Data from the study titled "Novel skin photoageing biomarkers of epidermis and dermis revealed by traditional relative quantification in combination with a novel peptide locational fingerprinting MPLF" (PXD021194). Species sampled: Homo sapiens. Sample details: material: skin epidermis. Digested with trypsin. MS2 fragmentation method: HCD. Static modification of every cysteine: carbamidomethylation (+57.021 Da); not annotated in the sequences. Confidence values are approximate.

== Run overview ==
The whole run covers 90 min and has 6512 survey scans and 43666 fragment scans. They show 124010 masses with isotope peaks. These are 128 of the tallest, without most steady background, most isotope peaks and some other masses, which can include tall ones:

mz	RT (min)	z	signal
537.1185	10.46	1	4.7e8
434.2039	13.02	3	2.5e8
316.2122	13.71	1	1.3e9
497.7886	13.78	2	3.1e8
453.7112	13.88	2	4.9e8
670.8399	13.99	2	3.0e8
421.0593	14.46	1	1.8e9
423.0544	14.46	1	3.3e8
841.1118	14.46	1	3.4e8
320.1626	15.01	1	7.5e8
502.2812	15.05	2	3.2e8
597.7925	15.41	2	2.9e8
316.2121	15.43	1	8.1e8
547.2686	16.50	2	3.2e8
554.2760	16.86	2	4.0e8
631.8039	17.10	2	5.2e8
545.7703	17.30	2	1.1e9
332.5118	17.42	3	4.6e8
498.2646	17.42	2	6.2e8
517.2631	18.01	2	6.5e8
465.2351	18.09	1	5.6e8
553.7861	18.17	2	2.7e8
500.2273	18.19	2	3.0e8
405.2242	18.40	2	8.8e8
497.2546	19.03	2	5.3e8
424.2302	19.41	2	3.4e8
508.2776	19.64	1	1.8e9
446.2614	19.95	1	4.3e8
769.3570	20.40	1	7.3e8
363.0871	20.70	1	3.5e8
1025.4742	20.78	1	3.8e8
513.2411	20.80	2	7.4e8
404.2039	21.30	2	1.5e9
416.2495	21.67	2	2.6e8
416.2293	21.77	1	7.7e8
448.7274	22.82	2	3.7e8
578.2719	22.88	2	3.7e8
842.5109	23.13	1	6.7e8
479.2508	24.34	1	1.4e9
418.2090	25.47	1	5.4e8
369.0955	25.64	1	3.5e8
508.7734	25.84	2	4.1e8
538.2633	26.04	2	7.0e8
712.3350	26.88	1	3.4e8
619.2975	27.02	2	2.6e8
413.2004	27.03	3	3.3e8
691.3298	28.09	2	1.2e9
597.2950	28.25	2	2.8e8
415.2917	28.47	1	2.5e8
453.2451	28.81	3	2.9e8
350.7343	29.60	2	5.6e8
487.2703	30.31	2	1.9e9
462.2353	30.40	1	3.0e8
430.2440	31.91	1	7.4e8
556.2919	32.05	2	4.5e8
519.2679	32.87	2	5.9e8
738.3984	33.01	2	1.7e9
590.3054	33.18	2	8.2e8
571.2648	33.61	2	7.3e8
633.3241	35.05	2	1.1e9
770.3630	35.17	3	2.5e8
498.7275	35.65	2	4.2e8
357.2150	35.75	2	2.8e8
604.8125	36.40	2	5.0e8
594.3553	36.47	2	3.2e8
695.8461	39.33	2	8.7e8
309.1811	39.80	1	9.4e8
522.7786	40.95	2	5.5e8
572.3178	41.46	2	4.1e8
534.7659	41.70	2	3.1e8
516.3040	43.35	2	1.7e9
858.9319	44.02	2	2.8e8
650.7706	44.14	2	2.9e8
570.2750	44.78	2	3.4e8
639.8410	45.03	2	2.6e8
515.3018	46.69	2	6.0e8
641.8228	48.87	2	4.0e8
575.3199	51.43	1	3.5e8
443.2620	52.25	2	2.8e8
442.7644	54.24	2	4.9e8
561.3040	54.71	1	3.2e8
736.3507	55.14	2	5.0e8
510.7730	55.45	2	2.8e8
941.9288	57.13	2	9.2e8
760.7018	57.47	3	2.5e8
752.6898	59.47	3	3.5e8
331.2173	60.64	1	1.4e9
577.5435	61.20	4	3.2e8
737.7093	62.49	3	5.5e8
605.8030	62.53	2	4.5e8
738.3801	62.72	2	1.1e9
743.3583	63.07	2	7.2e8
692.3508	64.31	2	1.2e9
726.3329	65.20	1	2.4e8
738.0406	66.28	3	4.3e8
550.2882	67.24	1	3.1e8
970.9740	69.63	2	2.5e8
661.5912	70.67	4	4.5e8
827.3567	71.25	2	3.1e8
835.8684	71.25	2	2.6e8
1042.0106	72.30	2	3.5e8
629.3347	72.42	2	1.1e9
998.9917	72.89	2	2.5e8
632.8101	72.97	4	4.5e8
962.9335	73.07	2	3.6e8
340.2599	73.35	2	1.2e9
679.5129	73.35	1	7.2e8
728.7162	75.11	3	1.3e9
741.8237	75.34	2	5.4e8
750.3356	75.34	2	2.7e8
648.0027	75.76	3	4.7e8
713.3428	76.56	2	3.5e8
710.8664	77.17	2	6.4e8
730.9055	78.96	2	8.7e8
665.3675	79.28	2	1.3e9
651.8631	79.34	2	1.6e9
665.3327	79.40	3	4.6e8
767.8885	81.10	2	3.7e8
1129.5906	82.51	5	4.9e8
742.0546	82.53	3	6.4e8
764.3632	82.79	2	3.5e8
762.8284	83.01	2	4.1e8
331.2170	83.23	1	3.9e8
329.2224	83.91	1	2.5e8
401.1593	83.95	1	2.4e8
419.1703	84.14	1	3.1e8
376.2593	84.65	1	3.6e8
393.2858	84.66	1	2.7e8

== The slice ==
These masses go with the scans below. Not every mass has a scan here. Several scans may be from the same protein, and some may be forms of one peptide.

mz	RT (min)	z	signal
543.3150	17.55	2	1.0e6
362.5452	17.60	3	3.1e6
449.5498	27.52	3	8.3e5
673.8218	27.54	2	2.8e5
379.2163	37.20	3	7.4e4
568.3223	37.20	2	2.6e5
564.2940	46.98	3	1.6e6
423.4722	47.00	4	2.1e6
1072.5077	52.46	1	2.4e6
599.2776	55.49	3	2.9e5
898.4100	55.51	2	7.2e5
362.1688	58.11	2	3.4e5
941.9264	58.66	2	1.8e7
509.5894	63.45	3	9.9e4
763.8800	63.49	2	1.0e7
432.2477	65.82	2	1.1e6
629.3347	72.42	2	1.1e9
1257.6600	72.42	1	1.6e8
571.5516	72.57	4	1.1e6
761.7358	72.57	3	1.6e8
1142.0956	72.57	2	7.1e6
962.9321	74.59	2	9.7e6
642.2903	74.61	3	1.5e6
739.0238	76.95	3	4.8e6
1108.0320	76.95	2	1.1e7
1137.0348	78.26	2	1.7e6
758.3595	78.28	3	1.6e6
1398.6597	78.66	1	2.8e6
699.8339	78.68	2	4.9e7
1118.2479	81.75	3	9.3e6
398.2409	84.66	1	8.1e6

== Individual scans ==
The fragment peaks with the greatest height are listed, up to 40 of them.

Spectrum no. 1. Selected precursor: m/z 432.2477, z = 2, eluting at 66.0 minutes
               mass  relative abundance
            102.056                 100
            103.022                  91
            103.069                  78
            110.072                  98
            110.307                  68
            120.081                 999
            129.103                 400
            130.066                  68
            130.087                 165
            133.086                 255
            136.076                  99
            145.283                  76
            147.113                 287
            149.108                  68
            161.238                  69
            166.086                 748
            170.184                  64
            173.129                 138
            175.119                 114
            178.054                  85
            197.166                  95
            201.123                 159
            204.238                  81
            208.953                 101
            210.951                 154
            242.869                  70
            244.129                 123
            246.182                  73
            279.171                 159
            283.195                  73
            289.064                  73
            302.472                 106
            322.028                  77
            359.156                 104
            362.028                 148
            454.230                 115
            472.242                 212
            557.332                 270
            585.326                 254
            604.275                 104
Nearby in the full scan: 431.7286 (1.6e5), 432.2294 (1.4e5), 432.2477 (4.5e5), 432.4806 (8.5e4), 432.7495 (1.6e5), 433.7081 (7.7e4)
Annotated peaks: 166.086 y1 | 279.171 y2 | 244.129 b2 | 359.156 b3 | 472.242 b4 | 585.326 b5 | 454.230 b4-H2O | 557.332 a5 | 120.081 immonium F
Rank 1: KDDIILF
Confidence: 98%

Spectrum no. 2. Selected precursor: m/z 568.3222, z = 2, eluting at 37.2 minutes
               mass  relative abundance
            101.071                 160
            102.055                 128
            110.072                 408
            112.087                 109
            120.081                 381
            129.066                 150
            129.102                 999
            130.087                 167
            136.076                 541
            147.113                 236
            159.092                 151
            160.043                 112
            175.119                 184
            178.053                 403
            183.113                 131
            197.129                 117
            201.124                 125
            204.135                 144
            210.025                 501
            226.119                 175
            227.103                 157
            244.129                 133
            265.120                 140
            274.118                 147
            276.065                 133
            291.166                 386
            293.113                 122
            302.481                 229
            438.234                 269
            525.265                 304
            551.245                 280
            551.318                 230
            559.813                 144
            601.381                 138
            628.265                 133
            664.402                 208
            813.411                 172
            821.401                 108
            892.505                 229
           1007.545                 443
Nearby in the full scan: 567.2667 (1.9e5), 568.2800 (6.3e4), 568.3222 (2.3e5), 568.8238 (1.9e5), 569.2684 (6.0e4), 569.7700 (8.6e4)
Relative to scan 1, this peptide measures about 272.15 Da heavier. The peaks in common include scan 1's b2. Moved by the same mass: that scan's y1 to 438.234 (y4 here), y2 to 551.318 (y5 here).
Annotated peaks: 147.113 y1 | 204.135 y2 | 291.166 y3 | 438.234 y4 | 551.318 y5 | 664.402 y6 | 892.505 y8 | 1007.545 y9 | 244.129 b2 | 129.102 y1-H2O | 130.087 y1-NH3 | 226.119 b2-H2O | 227.103 b2-NH3 | 559.813 prec-NH3^2 | 120.081 immonium F
Rank 1: KDDIILFSGK
Confidence: 99%

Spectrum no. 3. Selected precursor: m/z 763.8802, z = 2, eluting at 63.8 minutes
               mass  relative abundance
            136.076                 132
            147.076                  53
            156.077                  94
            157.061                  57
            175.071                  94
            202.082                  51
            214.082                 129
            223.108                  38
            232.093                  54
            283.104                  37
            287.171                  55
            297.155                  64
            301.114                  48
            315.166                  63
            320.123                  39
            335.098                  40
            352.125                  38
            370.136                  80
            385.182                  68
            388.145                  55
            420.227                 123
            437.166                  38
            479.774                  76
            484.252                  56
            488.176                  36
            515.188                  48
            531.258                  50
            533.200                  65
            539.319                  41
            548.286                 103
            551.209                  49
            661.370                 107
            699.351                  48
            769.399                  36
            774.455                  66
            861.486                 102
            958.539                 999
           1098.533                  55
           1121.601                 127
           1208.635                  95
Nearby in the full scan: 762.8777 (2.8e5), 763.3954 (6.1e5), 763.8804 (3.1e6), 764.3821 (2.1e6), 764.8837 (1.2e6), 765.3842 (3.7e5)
Annotated peaks: 420.227 y3 | 548.286 y4 | 661.370 y5 | 774.455 y6 | 861.486 y7 | 958.539 y8 | 479.774 y8^2 | 1121.601 y9 | 1208.635 y10 | 175.071 b2 | 232.093 b3 | 531.258 y4-NH3 | 157.061 b2-H2O | 214.082 b3-H2O | 301.114 b4-H2O | 388.145 b5-H2O | 551.209 b6-H2O | 147.076 a2 | 539.319 internal-PSLLQ | 699.351 internal-PSLLQC | 136.076 immonium Y
Rank 1: SSGSSYPSLLQCLK
Confidence: 99%

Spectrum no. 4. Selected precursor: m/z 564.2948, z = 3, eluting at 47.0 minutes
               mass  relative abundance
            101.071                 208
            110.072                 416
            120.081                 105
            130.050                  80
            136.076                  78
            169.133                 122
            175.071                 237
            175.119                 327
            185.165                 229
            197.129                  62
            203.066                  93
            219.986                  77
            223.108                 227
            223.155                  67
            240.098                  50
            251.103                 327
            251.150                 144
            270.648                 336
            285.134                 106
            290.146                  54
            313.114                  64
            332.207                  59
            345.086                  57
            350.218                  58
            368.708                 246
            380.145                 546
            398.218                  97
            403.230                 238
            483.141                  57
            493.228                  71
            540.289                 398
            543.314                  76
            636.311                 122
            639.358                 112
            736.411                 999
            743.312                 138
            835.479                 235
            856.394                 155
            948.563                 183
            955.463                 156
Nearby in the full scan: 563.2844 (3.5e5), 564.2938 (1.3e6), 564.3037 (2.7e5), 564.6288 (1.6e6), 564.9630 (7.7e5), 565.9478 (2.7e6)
Annotated peaks: 175.119 y1 | 290.146 y2 | 403.230 y3 | 540.289 y4 | 270.648 y4^2 | 639.358 y5 | 736.411 y6 | 368.708 y6^2 | 835.479 y7 | 948.563 y8 | 543.314 y9^2 | 203.066 b2 | 743.312 b6 | 856.394 b7 | 955.463 b8 | 313.114 b3-H2O | 636.311 b11-NH3^2 | 175.071 a2 | 169.133 internal-VP-CO | 197.129 internal-VP | 223.155 internal-HL-CO | 251.150 internal-HL | 285.134 internal-FH | 350.218 internal-HLV | 398.218 internal-FHL | 101.071 immonium Q | 110.072 immonium H | 120.081 immonium F
Rank 1: DSQQFHLVPVHLDR
Confidence: 99%

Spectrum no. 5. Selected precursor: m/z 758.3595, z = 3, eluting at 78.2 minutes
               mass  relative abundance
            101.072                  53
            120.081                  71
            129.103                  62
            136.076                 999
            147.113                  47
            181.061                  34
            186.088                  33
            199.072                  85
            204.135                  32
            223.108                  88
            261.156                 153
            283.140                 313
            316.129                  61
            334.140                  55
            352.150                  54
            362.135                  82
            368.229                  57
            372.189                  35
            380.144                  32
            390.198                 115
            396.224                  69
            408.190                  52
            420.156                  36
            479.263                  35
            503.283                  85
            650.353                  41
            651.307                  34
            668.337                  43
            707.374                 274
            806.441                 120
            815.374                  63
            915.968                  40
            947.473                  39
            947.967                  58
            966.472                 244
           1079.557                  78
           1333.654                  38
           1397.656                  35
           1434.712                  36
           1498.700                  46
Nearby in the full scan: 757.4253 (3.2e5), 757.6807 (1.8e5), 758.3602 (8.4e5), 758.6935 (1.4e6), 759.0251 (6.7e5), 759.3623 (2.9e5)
Annotated peaks: 147.113 y1 | 204.135 y2 | 261.156 y3 | 390.198 y4 | 503.283 y5 | 650.353 y6 | 707.374 y7 | 806.441 y8 | 966.472 y9 | 1079.557 y10 | 1397.656 y13 | 1498.700 y14 | 947.473 y18^2 | 380.144 b3 | 129.103 y1-H2O | 372.189 y4-H2O | 1333.654 y13-CH4SO | 1434.712 y14-CH4SO | 199.072 b2-H2O | 362.135 b3-H2O | 352.150 a3 | 186.088 internal-GQ | 283.140 internal-PGQ | 396.224 internal-PGQI | 420.156 internal-TGNM(+15.99) | 101.072 immonium Q | 120.081 immonium F | 136.076 immonium Y | 947.967 y18^2 isotope
Rank 1: (+42.01)-SSYPGQITGNM(+15.99)ICVGFLEGGK
Confidence: 85%
Could also be: anything else (confidence 15%)

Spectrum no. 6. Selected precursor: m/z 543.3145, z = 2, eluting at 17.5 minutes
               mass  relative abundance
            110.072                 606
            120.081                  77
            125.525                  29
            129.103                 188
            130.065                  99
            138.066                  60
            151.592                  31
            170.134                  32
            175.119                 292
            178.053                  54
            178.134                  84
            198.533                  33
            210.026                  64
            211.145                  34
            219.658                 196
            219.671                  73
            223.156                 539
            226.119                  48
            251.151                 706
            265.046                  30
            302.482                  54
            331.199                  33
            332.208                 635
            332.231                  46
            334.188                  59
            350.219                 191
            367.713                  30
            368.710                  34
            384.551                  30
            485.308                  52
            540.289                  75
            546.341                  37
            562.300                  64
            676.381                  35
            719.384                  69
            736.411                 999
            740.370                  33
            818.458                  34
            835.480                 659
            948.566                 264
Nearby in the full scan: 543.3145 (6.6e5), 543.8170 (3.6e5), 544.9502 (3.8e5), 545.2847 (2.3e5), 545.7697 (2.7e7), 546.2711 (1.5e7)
Relative to scan 4, the neutral mass is about 605.25 Da lighter. Shared peaks include that scan's y1, y4, y6, y6^2, y7 and y8. Moved by the same mass: scan 4's b7 to 251.151 (b2 here), b8 to 350.219 (b3 here).
Annotated peaks: 175.119 y1 | 540.289 y4 | 736.411 y6 | 368.710 y6^2 | 835.480 y7 | 948.566 y8 | 251.151 b2 | 350.219 b3 | 546.341 b5 | 719.384 y6-NH3 | 818.458 y7-NH3 | 332.208 b3-H2O | 223.156 a2 | 334.188 internal-PVH | 562.300 internal-PVHLD | 110.072 immonium H
Rank 1: HLVPVHLDR
Confidence: 99%

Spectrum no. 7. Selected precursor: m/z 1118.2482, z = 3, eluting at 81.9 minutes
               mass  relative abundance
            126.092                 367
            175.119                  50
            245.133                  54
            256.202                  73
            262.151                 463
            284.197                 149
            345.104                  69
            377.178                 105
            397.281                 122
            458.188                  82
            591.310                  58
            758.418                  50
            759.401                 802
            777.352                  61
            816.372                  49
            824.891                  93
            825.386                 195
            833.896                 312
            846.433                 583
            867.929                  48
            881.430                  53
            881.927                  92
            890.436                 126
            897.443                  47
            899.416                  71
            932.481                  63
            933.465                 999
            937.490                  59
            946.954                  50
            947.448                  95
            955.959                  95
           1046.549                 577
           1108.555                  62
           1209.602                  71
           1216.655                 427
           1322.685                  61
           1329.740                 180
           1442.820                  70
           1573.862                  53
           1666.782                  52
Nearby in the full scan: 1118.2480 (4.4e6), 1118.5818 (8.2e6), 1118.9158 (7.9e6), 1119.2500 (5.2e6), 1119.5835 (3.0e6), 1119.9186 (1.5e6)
Annotated peaks: 175.119 y1 | 262.151 y2 | 758.418 y7 | 932.481 y9 | 1216.655 y11 | 1329.740 y12 | 1442.820 y13 | 1573.862 y14 | 937.490 b8 | 1108.555 b10 | 1209.602 b11 | 1322.685 b12 | 1666.782 b15 | 833.896 b15^2 | 890.436 b16^2 | 955.959 b17^2 | 824.891 b15-H2O^2 | 825.386 b15-NH3^2 | 881.430 b16-H2O^2 | 881.927 b16-NH3^2 | 946.954 b17-H2O^2 | 947.448 b17-NH3^2 | 345.104 internal-DND | 458.188 internal-LDND
Rank 1: IITHPNFNGNTLDNDIMLIK(+43.01)LSSPATLNSR
Confidence: 40%
Could also be: anything else (confidence 60%)

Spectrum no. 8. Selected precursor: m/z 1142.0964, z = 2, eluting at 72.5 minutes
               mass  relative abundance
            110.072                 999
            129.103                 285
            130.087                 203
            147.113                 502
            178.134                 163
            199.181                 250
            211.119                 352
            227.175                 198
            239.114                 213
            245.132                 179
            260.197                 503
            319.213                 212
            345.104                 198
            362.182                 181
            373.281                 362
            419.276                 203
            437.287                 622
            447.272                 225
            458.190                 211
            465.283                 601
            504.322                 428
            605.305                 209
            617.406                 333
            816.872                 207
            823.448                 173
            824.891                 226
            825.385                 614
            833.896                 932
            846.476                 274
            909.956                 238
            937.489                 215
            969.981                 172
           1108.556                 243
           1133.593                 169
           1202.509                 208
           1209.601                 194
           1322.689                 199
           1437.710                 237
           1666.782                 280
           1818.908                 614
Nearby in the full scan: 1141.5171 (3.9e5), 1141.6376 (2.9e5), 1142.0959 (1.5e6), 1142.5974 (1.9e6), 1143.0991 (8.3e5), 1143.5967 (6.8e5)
Annotated peaks: 147.113 y1 | 260.197 y2 | 373.281 y3 | 504.322 y4 | 617.406 y5 | 846.476 y7 | 1818.908 y16 | 909.956 y16^2 | 227.175 b2 | 465.283 b4 | 823.448 b7 | 937.489 b8 | 1108.556 b10 | 1209.601 b11 | 605.305 b11^2 | 1322.689 b12 | 1437.710 b13 | 1666.782 b15 | 833.896 b15^2 | 129.103 y1-H2O | 130.087 y1-NH3 | 969.981 y17-NH3^2 | 447.272 b4-H2O | 824.891 b15-H2O^2 | 825.385 b15-NH3^2 | 199.181 a2 | 437.287 a4 | 211.119 internal-TH-CO | 239.114 internal-TH | 245.132 internal-IM | 345.104 internal-DND | 458.190 internal-LDND | 110.072 immonium H
Rank 1: IITHPNFNGNTLDNDIMLIK
Confidence: 99%

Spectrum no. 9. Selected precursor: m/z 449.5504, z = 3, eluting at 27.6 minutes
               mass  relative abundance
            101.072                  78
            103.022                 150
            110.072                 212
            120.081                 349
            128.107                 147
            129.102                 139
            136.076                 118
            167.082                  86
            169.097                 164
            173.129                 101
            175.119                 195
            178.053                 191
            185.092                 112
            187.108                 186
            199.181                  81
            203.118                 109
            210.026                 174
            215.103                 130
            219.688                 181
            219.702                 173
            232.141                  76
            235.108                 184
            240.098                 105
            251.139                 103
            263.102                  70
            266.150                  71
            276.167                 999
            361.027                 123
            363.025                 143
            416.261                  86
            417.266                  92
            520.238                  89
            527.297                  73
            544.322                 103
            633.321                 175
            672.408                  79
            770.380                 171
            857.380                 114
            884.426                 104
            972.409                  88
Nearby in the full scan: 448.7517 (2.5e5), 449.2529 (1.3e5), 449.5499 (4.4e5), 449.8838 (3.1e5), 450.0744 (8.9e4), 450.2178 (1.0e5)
Annotated peaks: 175.119 y1 | 276.167 y2 | 520.238 y4 | 633.321 y5 | 770.380 y6 | 884.426 y7 | 215.103 b2 | 187.108 a2 | 235.108 internal-DF-CO | 263.102 internal-DF | 110.072 immonium H | 120.081 immonium F
Rank 1: VDFTNHLEDTR
Confidence: 99%

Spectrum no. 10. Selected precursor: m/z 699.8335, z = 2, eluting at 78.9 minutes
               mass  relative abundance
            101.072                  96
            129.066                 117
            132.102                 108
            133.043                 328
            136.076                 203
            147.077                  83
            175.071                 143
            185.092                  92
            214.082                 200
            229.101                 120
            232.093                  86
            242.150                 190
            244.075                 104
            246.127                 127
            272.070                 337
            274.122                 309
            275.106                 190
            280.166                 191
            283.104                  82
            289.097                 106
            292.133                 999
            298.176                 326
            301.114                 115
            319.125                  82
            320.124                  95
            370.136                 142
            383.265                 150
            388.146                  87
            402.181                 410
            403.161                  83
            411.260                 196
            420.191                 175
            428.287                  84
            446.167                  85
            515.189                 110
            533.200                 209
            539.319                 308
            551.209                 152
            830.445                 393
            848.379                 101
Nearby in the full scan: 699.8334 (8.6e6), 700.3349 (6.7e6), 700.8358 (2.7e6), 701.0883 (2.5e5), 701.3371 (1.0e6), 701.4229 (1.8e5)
Relative to scan 3, this peptide measures about 128.09 Da lighter. The peaks in common include that scan's b2 and b3. Moved by the same mass: scan 3's y3 to 292.133 (y2 here), y4 to 420.191 (y3 here), y8 to 830.445 (y7 here).
Annotated peaks: 132.102 y1 | 292.133 y2 | 420.191 y3 | 830.445 y7 | 175.071 b2 | 232.093 b3 | 319.125 b4 | 274.122 y2-H2O | 402.181 y3-H2O | 403.161 y3-NH3 | 214.082 b3-H2O | 301.114 b4-H2O | 388.146 b5-H2O | 551.209 b6-H2O | 848.379 b9-H2O | 147.077 a2 | 185.092 internal-PS | 242.150 internal-LQ | 280.166 internal-PSL-H2O | 289.097 internal-QC | 298.176 internal-PSL | 411.260 internal-PSLL | 539.319 internal-PSLLQ | 101.072 immonium Q | 133.043 immonium C(cam) | 136.076 immonium Y
Rank 1: SSGSSYPSLLQCL
Confidence: 99%

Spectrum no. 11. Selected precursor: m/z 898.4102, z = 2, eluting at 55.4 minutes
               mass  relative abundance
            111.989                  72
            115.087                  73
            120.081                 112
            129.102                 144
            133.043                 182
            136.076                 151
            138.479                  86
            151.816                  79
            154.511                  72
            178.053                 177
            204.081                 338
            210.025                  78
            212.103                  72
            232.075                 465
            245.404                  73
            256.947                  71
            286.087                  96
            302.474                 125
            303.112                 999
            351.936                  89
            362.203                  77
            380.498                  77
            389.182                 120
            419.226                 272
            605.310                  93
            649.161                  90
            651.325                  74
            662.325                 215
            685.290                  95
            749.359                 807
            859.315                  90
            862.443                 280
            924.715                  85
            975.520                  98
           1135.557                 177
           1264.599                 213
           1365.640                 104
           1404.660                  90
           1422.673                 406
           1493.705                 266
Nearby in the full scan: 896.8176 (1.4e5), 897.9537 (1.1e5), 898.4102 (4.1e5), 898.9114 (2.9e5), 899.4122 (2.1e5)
Annotated peaks: 362.203 y3 | 419.226 y4 | 605.310 y5 | 662.325 y6 | 749.359 y7 | 862.443 y8 | 975.520 y9 | 1135.557 y10 | 1264.599 y11 | 1365.640 y12 | 1422.673 y13 | 1493.705 y14 | 232.075 b2 | 303.112 b3 | 129.102 y1-H2O | 1404.660 y13-H2O | 133.043 a1 | 204.081 a2
Rank 1: CAAAGTECLISGWGNTK
Confidence: 99%

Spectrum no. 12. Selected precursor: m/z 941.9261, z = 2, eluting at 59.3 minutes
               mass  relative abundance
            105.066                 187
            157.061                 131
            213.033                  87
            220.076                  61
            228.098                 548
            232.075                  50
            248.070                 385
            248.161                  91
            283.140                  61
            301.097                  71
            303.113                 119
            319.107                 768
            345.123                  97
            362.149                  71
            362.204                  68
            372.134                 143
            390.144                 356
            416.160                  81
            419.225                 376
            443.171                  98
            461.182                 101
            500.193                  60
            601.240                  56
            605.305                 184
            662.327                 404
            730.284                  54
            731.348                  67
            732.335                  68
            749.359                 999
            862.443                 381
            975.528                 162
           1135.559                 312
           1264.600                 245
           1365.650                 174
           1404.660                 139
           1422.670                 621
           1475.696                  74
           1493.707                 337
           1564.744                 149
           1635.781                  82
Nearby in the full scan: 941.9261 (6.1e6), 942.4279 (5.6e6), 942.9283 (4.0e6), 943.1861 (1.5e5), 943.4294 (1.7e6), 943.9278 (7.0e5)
Against scan 11, this peptide measures about 87.03 Da heavier. Shared peaks include that scan's y7, y8, y9, y10, y11, y12, y13 and y14. Shifted by that mass: scan 11's b2 to 319.107 (b3 here), b3 to 390.144 (b4 here).
Annotated peaks: 248.161 y2 | 362.204 y3 | 419.225 y4 | 605.305 y5 | 662.327 y6 | 749.359 y7 | 862.443 y8 | 975.528 y9 | 1135.559 y10 | 1264.600 y11 | 1365.650 y12 | 1422.670 y13 | 1493.707 y14 | 1564.744 y15 | 1635.781 y16 | 248.070 b2 | 319.107 b3 | 390.144 b4 | 461.182 b5 | 731.348 y7-H2O | 732.335 y7-NH3 | 1404.660 y13-H2O | 1475.696 y14-H2O | 301.097 b3-H2O | 372.134 b4-H2O | 443.171 b5-H2O | 500.193 b6-H2O | 601.240 b7-H2O | 730.284 b8-H2O | 220.076 a2 | 362.149 a4 | 232.075 internal-CA | 303.113 internal-CAA
Rank 1: SCAAAGTECLISGWGNTK
Confidence: 99%

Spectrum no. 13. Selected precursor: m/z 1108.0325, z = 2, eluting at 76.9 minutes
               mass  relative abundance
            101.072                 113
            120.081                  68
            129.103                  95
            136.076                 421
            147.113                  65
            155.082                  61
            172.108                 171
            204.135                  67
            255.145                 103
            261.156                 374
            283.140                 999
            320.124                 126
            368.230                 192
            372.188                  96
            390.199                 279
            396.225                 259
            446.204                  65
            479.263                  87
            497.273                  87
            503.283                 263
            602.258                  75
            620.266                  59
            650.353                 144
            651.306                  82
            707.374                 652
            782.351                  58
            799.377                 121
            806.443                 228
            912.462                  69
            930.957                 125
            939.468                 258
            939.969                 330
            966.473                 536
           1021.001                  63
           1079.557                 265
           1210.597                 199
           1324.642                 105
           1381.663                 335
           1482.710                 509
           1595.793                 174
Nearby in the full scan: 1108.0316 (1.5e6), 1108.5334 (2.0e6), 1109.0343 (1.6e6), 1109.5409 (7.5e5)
Relative to scan 5, the neutral mass is about 58.01 Da lighter. Recurring here: that scan's y3, y4, y5, y6, y7, y8, y9 and y10.
Annotated peaks: 147.113 y1 | 204.135 y2 | 261.156 y3 | 390.199 y4 | 503.283 y5 | 650.353 y6 | 707.374 y7 | 806.443 y8 | 966.473 y9 | 1079.557 y10 | 1210.597 y11 | 1324.642 y12 | 1381.663 y13 | 1482.710 y14 | 1595.793 y15 | 939.468 y18^2 | 1021.001 y19^2 | 620.266 b6 | 129.103 y1-H2O | 372.188 y4-H2O | 930.957 y18-NH3^2 | 320.124 b3-H2O | 602.258 b6-H2O | 155.082 internal-PG | 283.140 internal-PGQ | 396.225 internal-PGQI | 446.204 internal-YPGQ | 497.273 internal-PGQIT | 101.072 immonium Q | 120.081 immonium F | 136.076 immonium Y | 939.969 y18^2 isotope
Rank 1: SSYPGQITGNMICVGFLEGGK
Confidence: 99%

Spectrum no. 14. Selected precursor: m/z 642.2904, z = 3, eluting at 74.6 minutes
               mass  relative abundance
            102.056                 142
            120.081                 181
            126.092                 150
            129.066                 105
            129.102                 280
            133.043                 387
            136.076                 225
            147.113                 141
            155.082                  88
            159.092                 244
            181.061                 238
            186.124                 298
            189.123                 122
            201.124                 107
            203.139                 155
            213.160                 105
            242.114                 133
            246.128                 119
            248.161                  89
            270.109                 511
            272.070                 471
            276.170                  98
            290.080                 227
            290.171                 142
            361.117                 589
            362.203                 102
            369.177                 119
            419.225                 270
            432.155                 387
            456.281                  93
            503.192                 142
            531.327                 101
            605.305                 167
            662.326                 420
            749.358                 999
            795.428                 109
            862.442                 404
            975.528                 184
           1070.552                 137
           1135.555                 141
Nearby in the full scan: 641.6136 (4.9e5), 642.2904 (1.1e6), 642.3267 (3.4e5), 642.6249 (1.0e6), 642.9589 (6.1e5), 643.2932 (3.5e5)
Against scan 12, this peptide measures about 42.01 Da heavier. The peaks in common include that scan's y3, y4, y5, y6, y7, y8, y9 and y10. Shifted by that mass: scan 12's b2 to 290.080, b3 to 361.117, b4 to 432.155, b5 to 503.192.
Annotated peaks: 147.113 y1 | 248.161 y2 | 362.203 y3 | 419.225 y4 | 605.305 y5 | 662.326 y6 | 749.358 y7 | 862.442 y8 | 975.528 y9 | 1135.555 y10 | 290.080 b2 | 361.117 b3 | 432.155 b4 | 503.192 b5 | 129.102 y1-H2O | 272.070 b2-H2O | 102.056 a1 | 129.066 internal-AG | 201.124 internal-IS | 133.043 immonium C(cam) | 159.092 immonium W
Rank 1: (+42.01)-SCAAAGTECLISGWGNTK
Confidence: 90%

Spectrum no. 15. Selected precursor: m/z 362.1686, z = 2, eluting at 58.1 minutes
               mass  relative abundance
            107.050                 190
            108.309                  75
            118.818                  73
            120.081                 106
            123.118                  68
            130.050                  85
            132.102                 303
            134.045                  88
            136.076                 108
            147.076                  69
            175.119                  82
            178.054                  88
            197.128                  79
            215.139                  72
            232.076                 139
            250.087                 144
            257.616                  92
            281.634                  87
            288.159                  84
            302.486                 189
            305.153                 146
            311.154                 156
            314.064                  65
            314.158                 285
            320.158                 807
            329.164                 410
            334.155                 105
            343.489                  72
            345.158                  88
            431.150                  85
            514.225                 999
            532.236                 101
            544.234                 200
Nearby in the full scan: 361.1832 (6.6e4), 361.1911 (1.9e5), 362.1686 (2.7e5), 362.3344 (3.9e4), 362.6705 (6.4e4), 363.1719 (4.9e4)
Annotated peaks: none made
Rank 1: not identified

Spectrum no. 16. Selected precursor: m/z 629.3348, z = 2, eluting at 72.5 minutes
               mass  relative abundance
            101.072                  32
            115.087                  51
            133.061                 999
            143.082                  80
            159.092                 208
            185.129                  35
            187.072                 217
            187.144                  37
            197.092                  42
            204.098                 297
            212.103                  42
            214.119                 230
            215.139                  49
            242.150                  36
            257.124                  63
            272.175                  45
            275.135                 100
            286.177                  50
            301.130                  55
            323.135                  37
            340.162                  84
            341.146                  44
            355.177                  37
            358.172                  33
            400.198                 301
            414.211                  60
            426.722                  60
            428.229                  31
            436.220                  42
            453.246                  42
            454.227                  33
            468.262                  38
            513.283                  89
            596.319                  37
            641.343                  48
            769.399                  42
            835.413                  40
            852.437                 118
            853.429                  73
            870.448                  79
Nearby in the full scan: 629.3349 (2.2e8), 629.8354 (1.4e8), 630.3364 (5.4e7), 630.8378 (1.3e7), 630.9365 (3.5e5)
Annotated peaks: 133.061 y1 | 204.098 y2 | 275.135 y3 | 214.119 b2 | 400.198 b3 | 513.283 b4 | 641.343 b5 | 769.399 b6 | 870.448 b7 | 187.072 y2-NH3 | 257.124 y3-H2O | 197.092 b2-NH3 | 852.437 b7-H2O | 853.429 b7-NH3 | 115.087 internal-AA-CO | 143.082 internal-AA | 185.129 internal-IA | 187.144 internal-TI-CO | 215.139 internal-TI | 242.150 internal-IQ | 286.177 internal-TIA | 301.130 internal-NW | 340.162 internal-QQT-H2O | 358.172 internal-QQT | 414.211 internal-NWI | 428.229 internal-WIQ | 101.072 immonium Q | 159.092 immonium W
Rank 1: VNWIQQTIAAN
Confidence: 99%

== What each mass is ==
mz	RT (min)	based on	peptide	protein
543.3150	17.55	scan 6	HLVPVHLDR	RNASE7
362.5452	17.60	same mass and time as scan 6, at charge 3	HLVPVHLDR	RNASE7
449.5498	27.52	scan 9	VDFTNHLEDTR	SERPINB7
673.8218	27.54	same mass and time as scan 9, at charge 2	VDFTNHLEDTR	SERPINB7
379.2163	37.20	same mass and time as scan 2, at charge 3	KDDIILFSGK	SERPINB7
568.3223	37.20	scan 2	KDDIILFSGK	SERPINB7
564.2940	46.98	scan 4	DSQQFHLVPVHLDR	RNASE7
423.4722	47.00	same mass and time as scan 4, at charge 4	DSQQFHLVPVHLDR	RNASE7
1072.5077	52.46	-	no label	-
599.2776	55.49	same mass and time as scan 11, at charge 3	CAAAGTECLISGWGNTK	Trypsin (P00761) of Sus scrofa, a contaminant
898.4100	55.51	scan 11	CAAAGTECLISGWGNTK	Trypsin (P00761) of Sus scrofa, a contaminant
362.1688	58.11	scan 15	no label	-
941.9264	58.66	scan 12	SCAAAGTECLISGWGNTK	Trypsin (P00761) of Sus scrofa, a contaminant
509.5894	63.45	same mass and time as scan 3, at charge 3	SSGSSYPSLLQCLK	Trypsin (P00761) of Sus scrofa, a contaminant
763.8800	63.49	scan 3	SSGSSYPSLLQCLK	Trypsin (P00761) of Sus scrofa, a contaminant
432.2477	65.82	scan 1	KDDIILF	SERPINB7
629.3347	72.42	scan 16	VNWIQQTIAAN	Trypsin (P00761) of Sus scrofa, a contaminant
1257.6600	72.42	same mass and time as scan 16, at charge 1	VNWIQQTIAAN	Trypsin (P00761) of Sus scrofa, a contaminant
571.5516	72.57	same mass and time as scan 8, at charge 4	IITHPNFNGNTLDNDIMLIK	Trypsin (P00761) of Sus scrofa, a contaminant
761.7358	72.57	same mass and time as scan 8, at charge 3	IITHPNFNGNTLDNDIMLIK	Trypsin (P00761) of Sus scrofa, a contaminant
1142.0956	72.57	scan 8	IITHPNFNGNTLDNDIMLIK	Trypsin (P00761) of Sus scrofa, a contaminant
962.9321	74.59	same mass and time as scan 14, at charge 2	(+42.01)-SCAAAGTECLISGWGNTK	Trypsin (P00761) of Sus scrofa, a contaminant
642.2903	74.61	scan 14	(+42.01)-SCAAAGTECLISGWGNTK	Trypsin (P00761) of Sus scrofa, a contaminant
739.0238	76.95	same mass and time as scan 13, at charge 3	SSYPGQITGNMICVGFLEGGK	Trypsin (P00761) of Sus scrofa, a contaminant
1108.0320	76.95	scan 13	SSYPGQITGNMICVGFLEGGK	Trypsin (P00761) of Sus scrofa, a contaminant
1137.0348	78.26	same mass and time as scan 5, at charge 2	(+42.01)-SSYPGQITGNM(+15.99)ICVGFLEGGK	Trypsin (P00761) of Sus scrofa, a contaminant
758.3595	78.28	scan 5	(+42.01)-SSYPGQITGNM(+15.99)ICVGFLEGGK	Trypsin (P00761) of Sus scrofa, a contaminant
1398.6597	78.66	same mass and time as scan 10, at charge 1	SSGSSYPSLLQCL	Trypsin (P00761) of Sus scrofa, a contaminant
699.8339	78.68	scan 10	SSGSSYPSLLQCL	Trypsin (P00761) of Sus scrofa, a contaminant
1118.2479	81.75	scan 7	IITHPNFNGNTLDNDIMLIK(+43.01)LSSPATLNSR (only a guess)	Trypsin (P00761) of Sus scrofa, a contaminant, if the peptide is right
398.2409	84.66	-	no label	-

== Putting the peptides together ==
- Scans 1, 2 and 9: 3 peptides of Serpin B7 (SERPINB7, O75635). These scans cover residues 129-139 and 367-376 of its 380 residues.
- Scans 3, 5, 8, 10, 11, 12, 13, 14 and 16: 7 peptides of Trypsin (P00761, Sus scrofa), a common contaminant. These scans cover residues 78-97, 116-147, 158-178 and 221-231 of its 231 residues. Scan 7 may belong here too.
- Scans 4 and 6: 2 peptides of Ribonuclease 7 (RNASE7, Q9H1E1). These scans cover residues 141-154 of its 156 residues.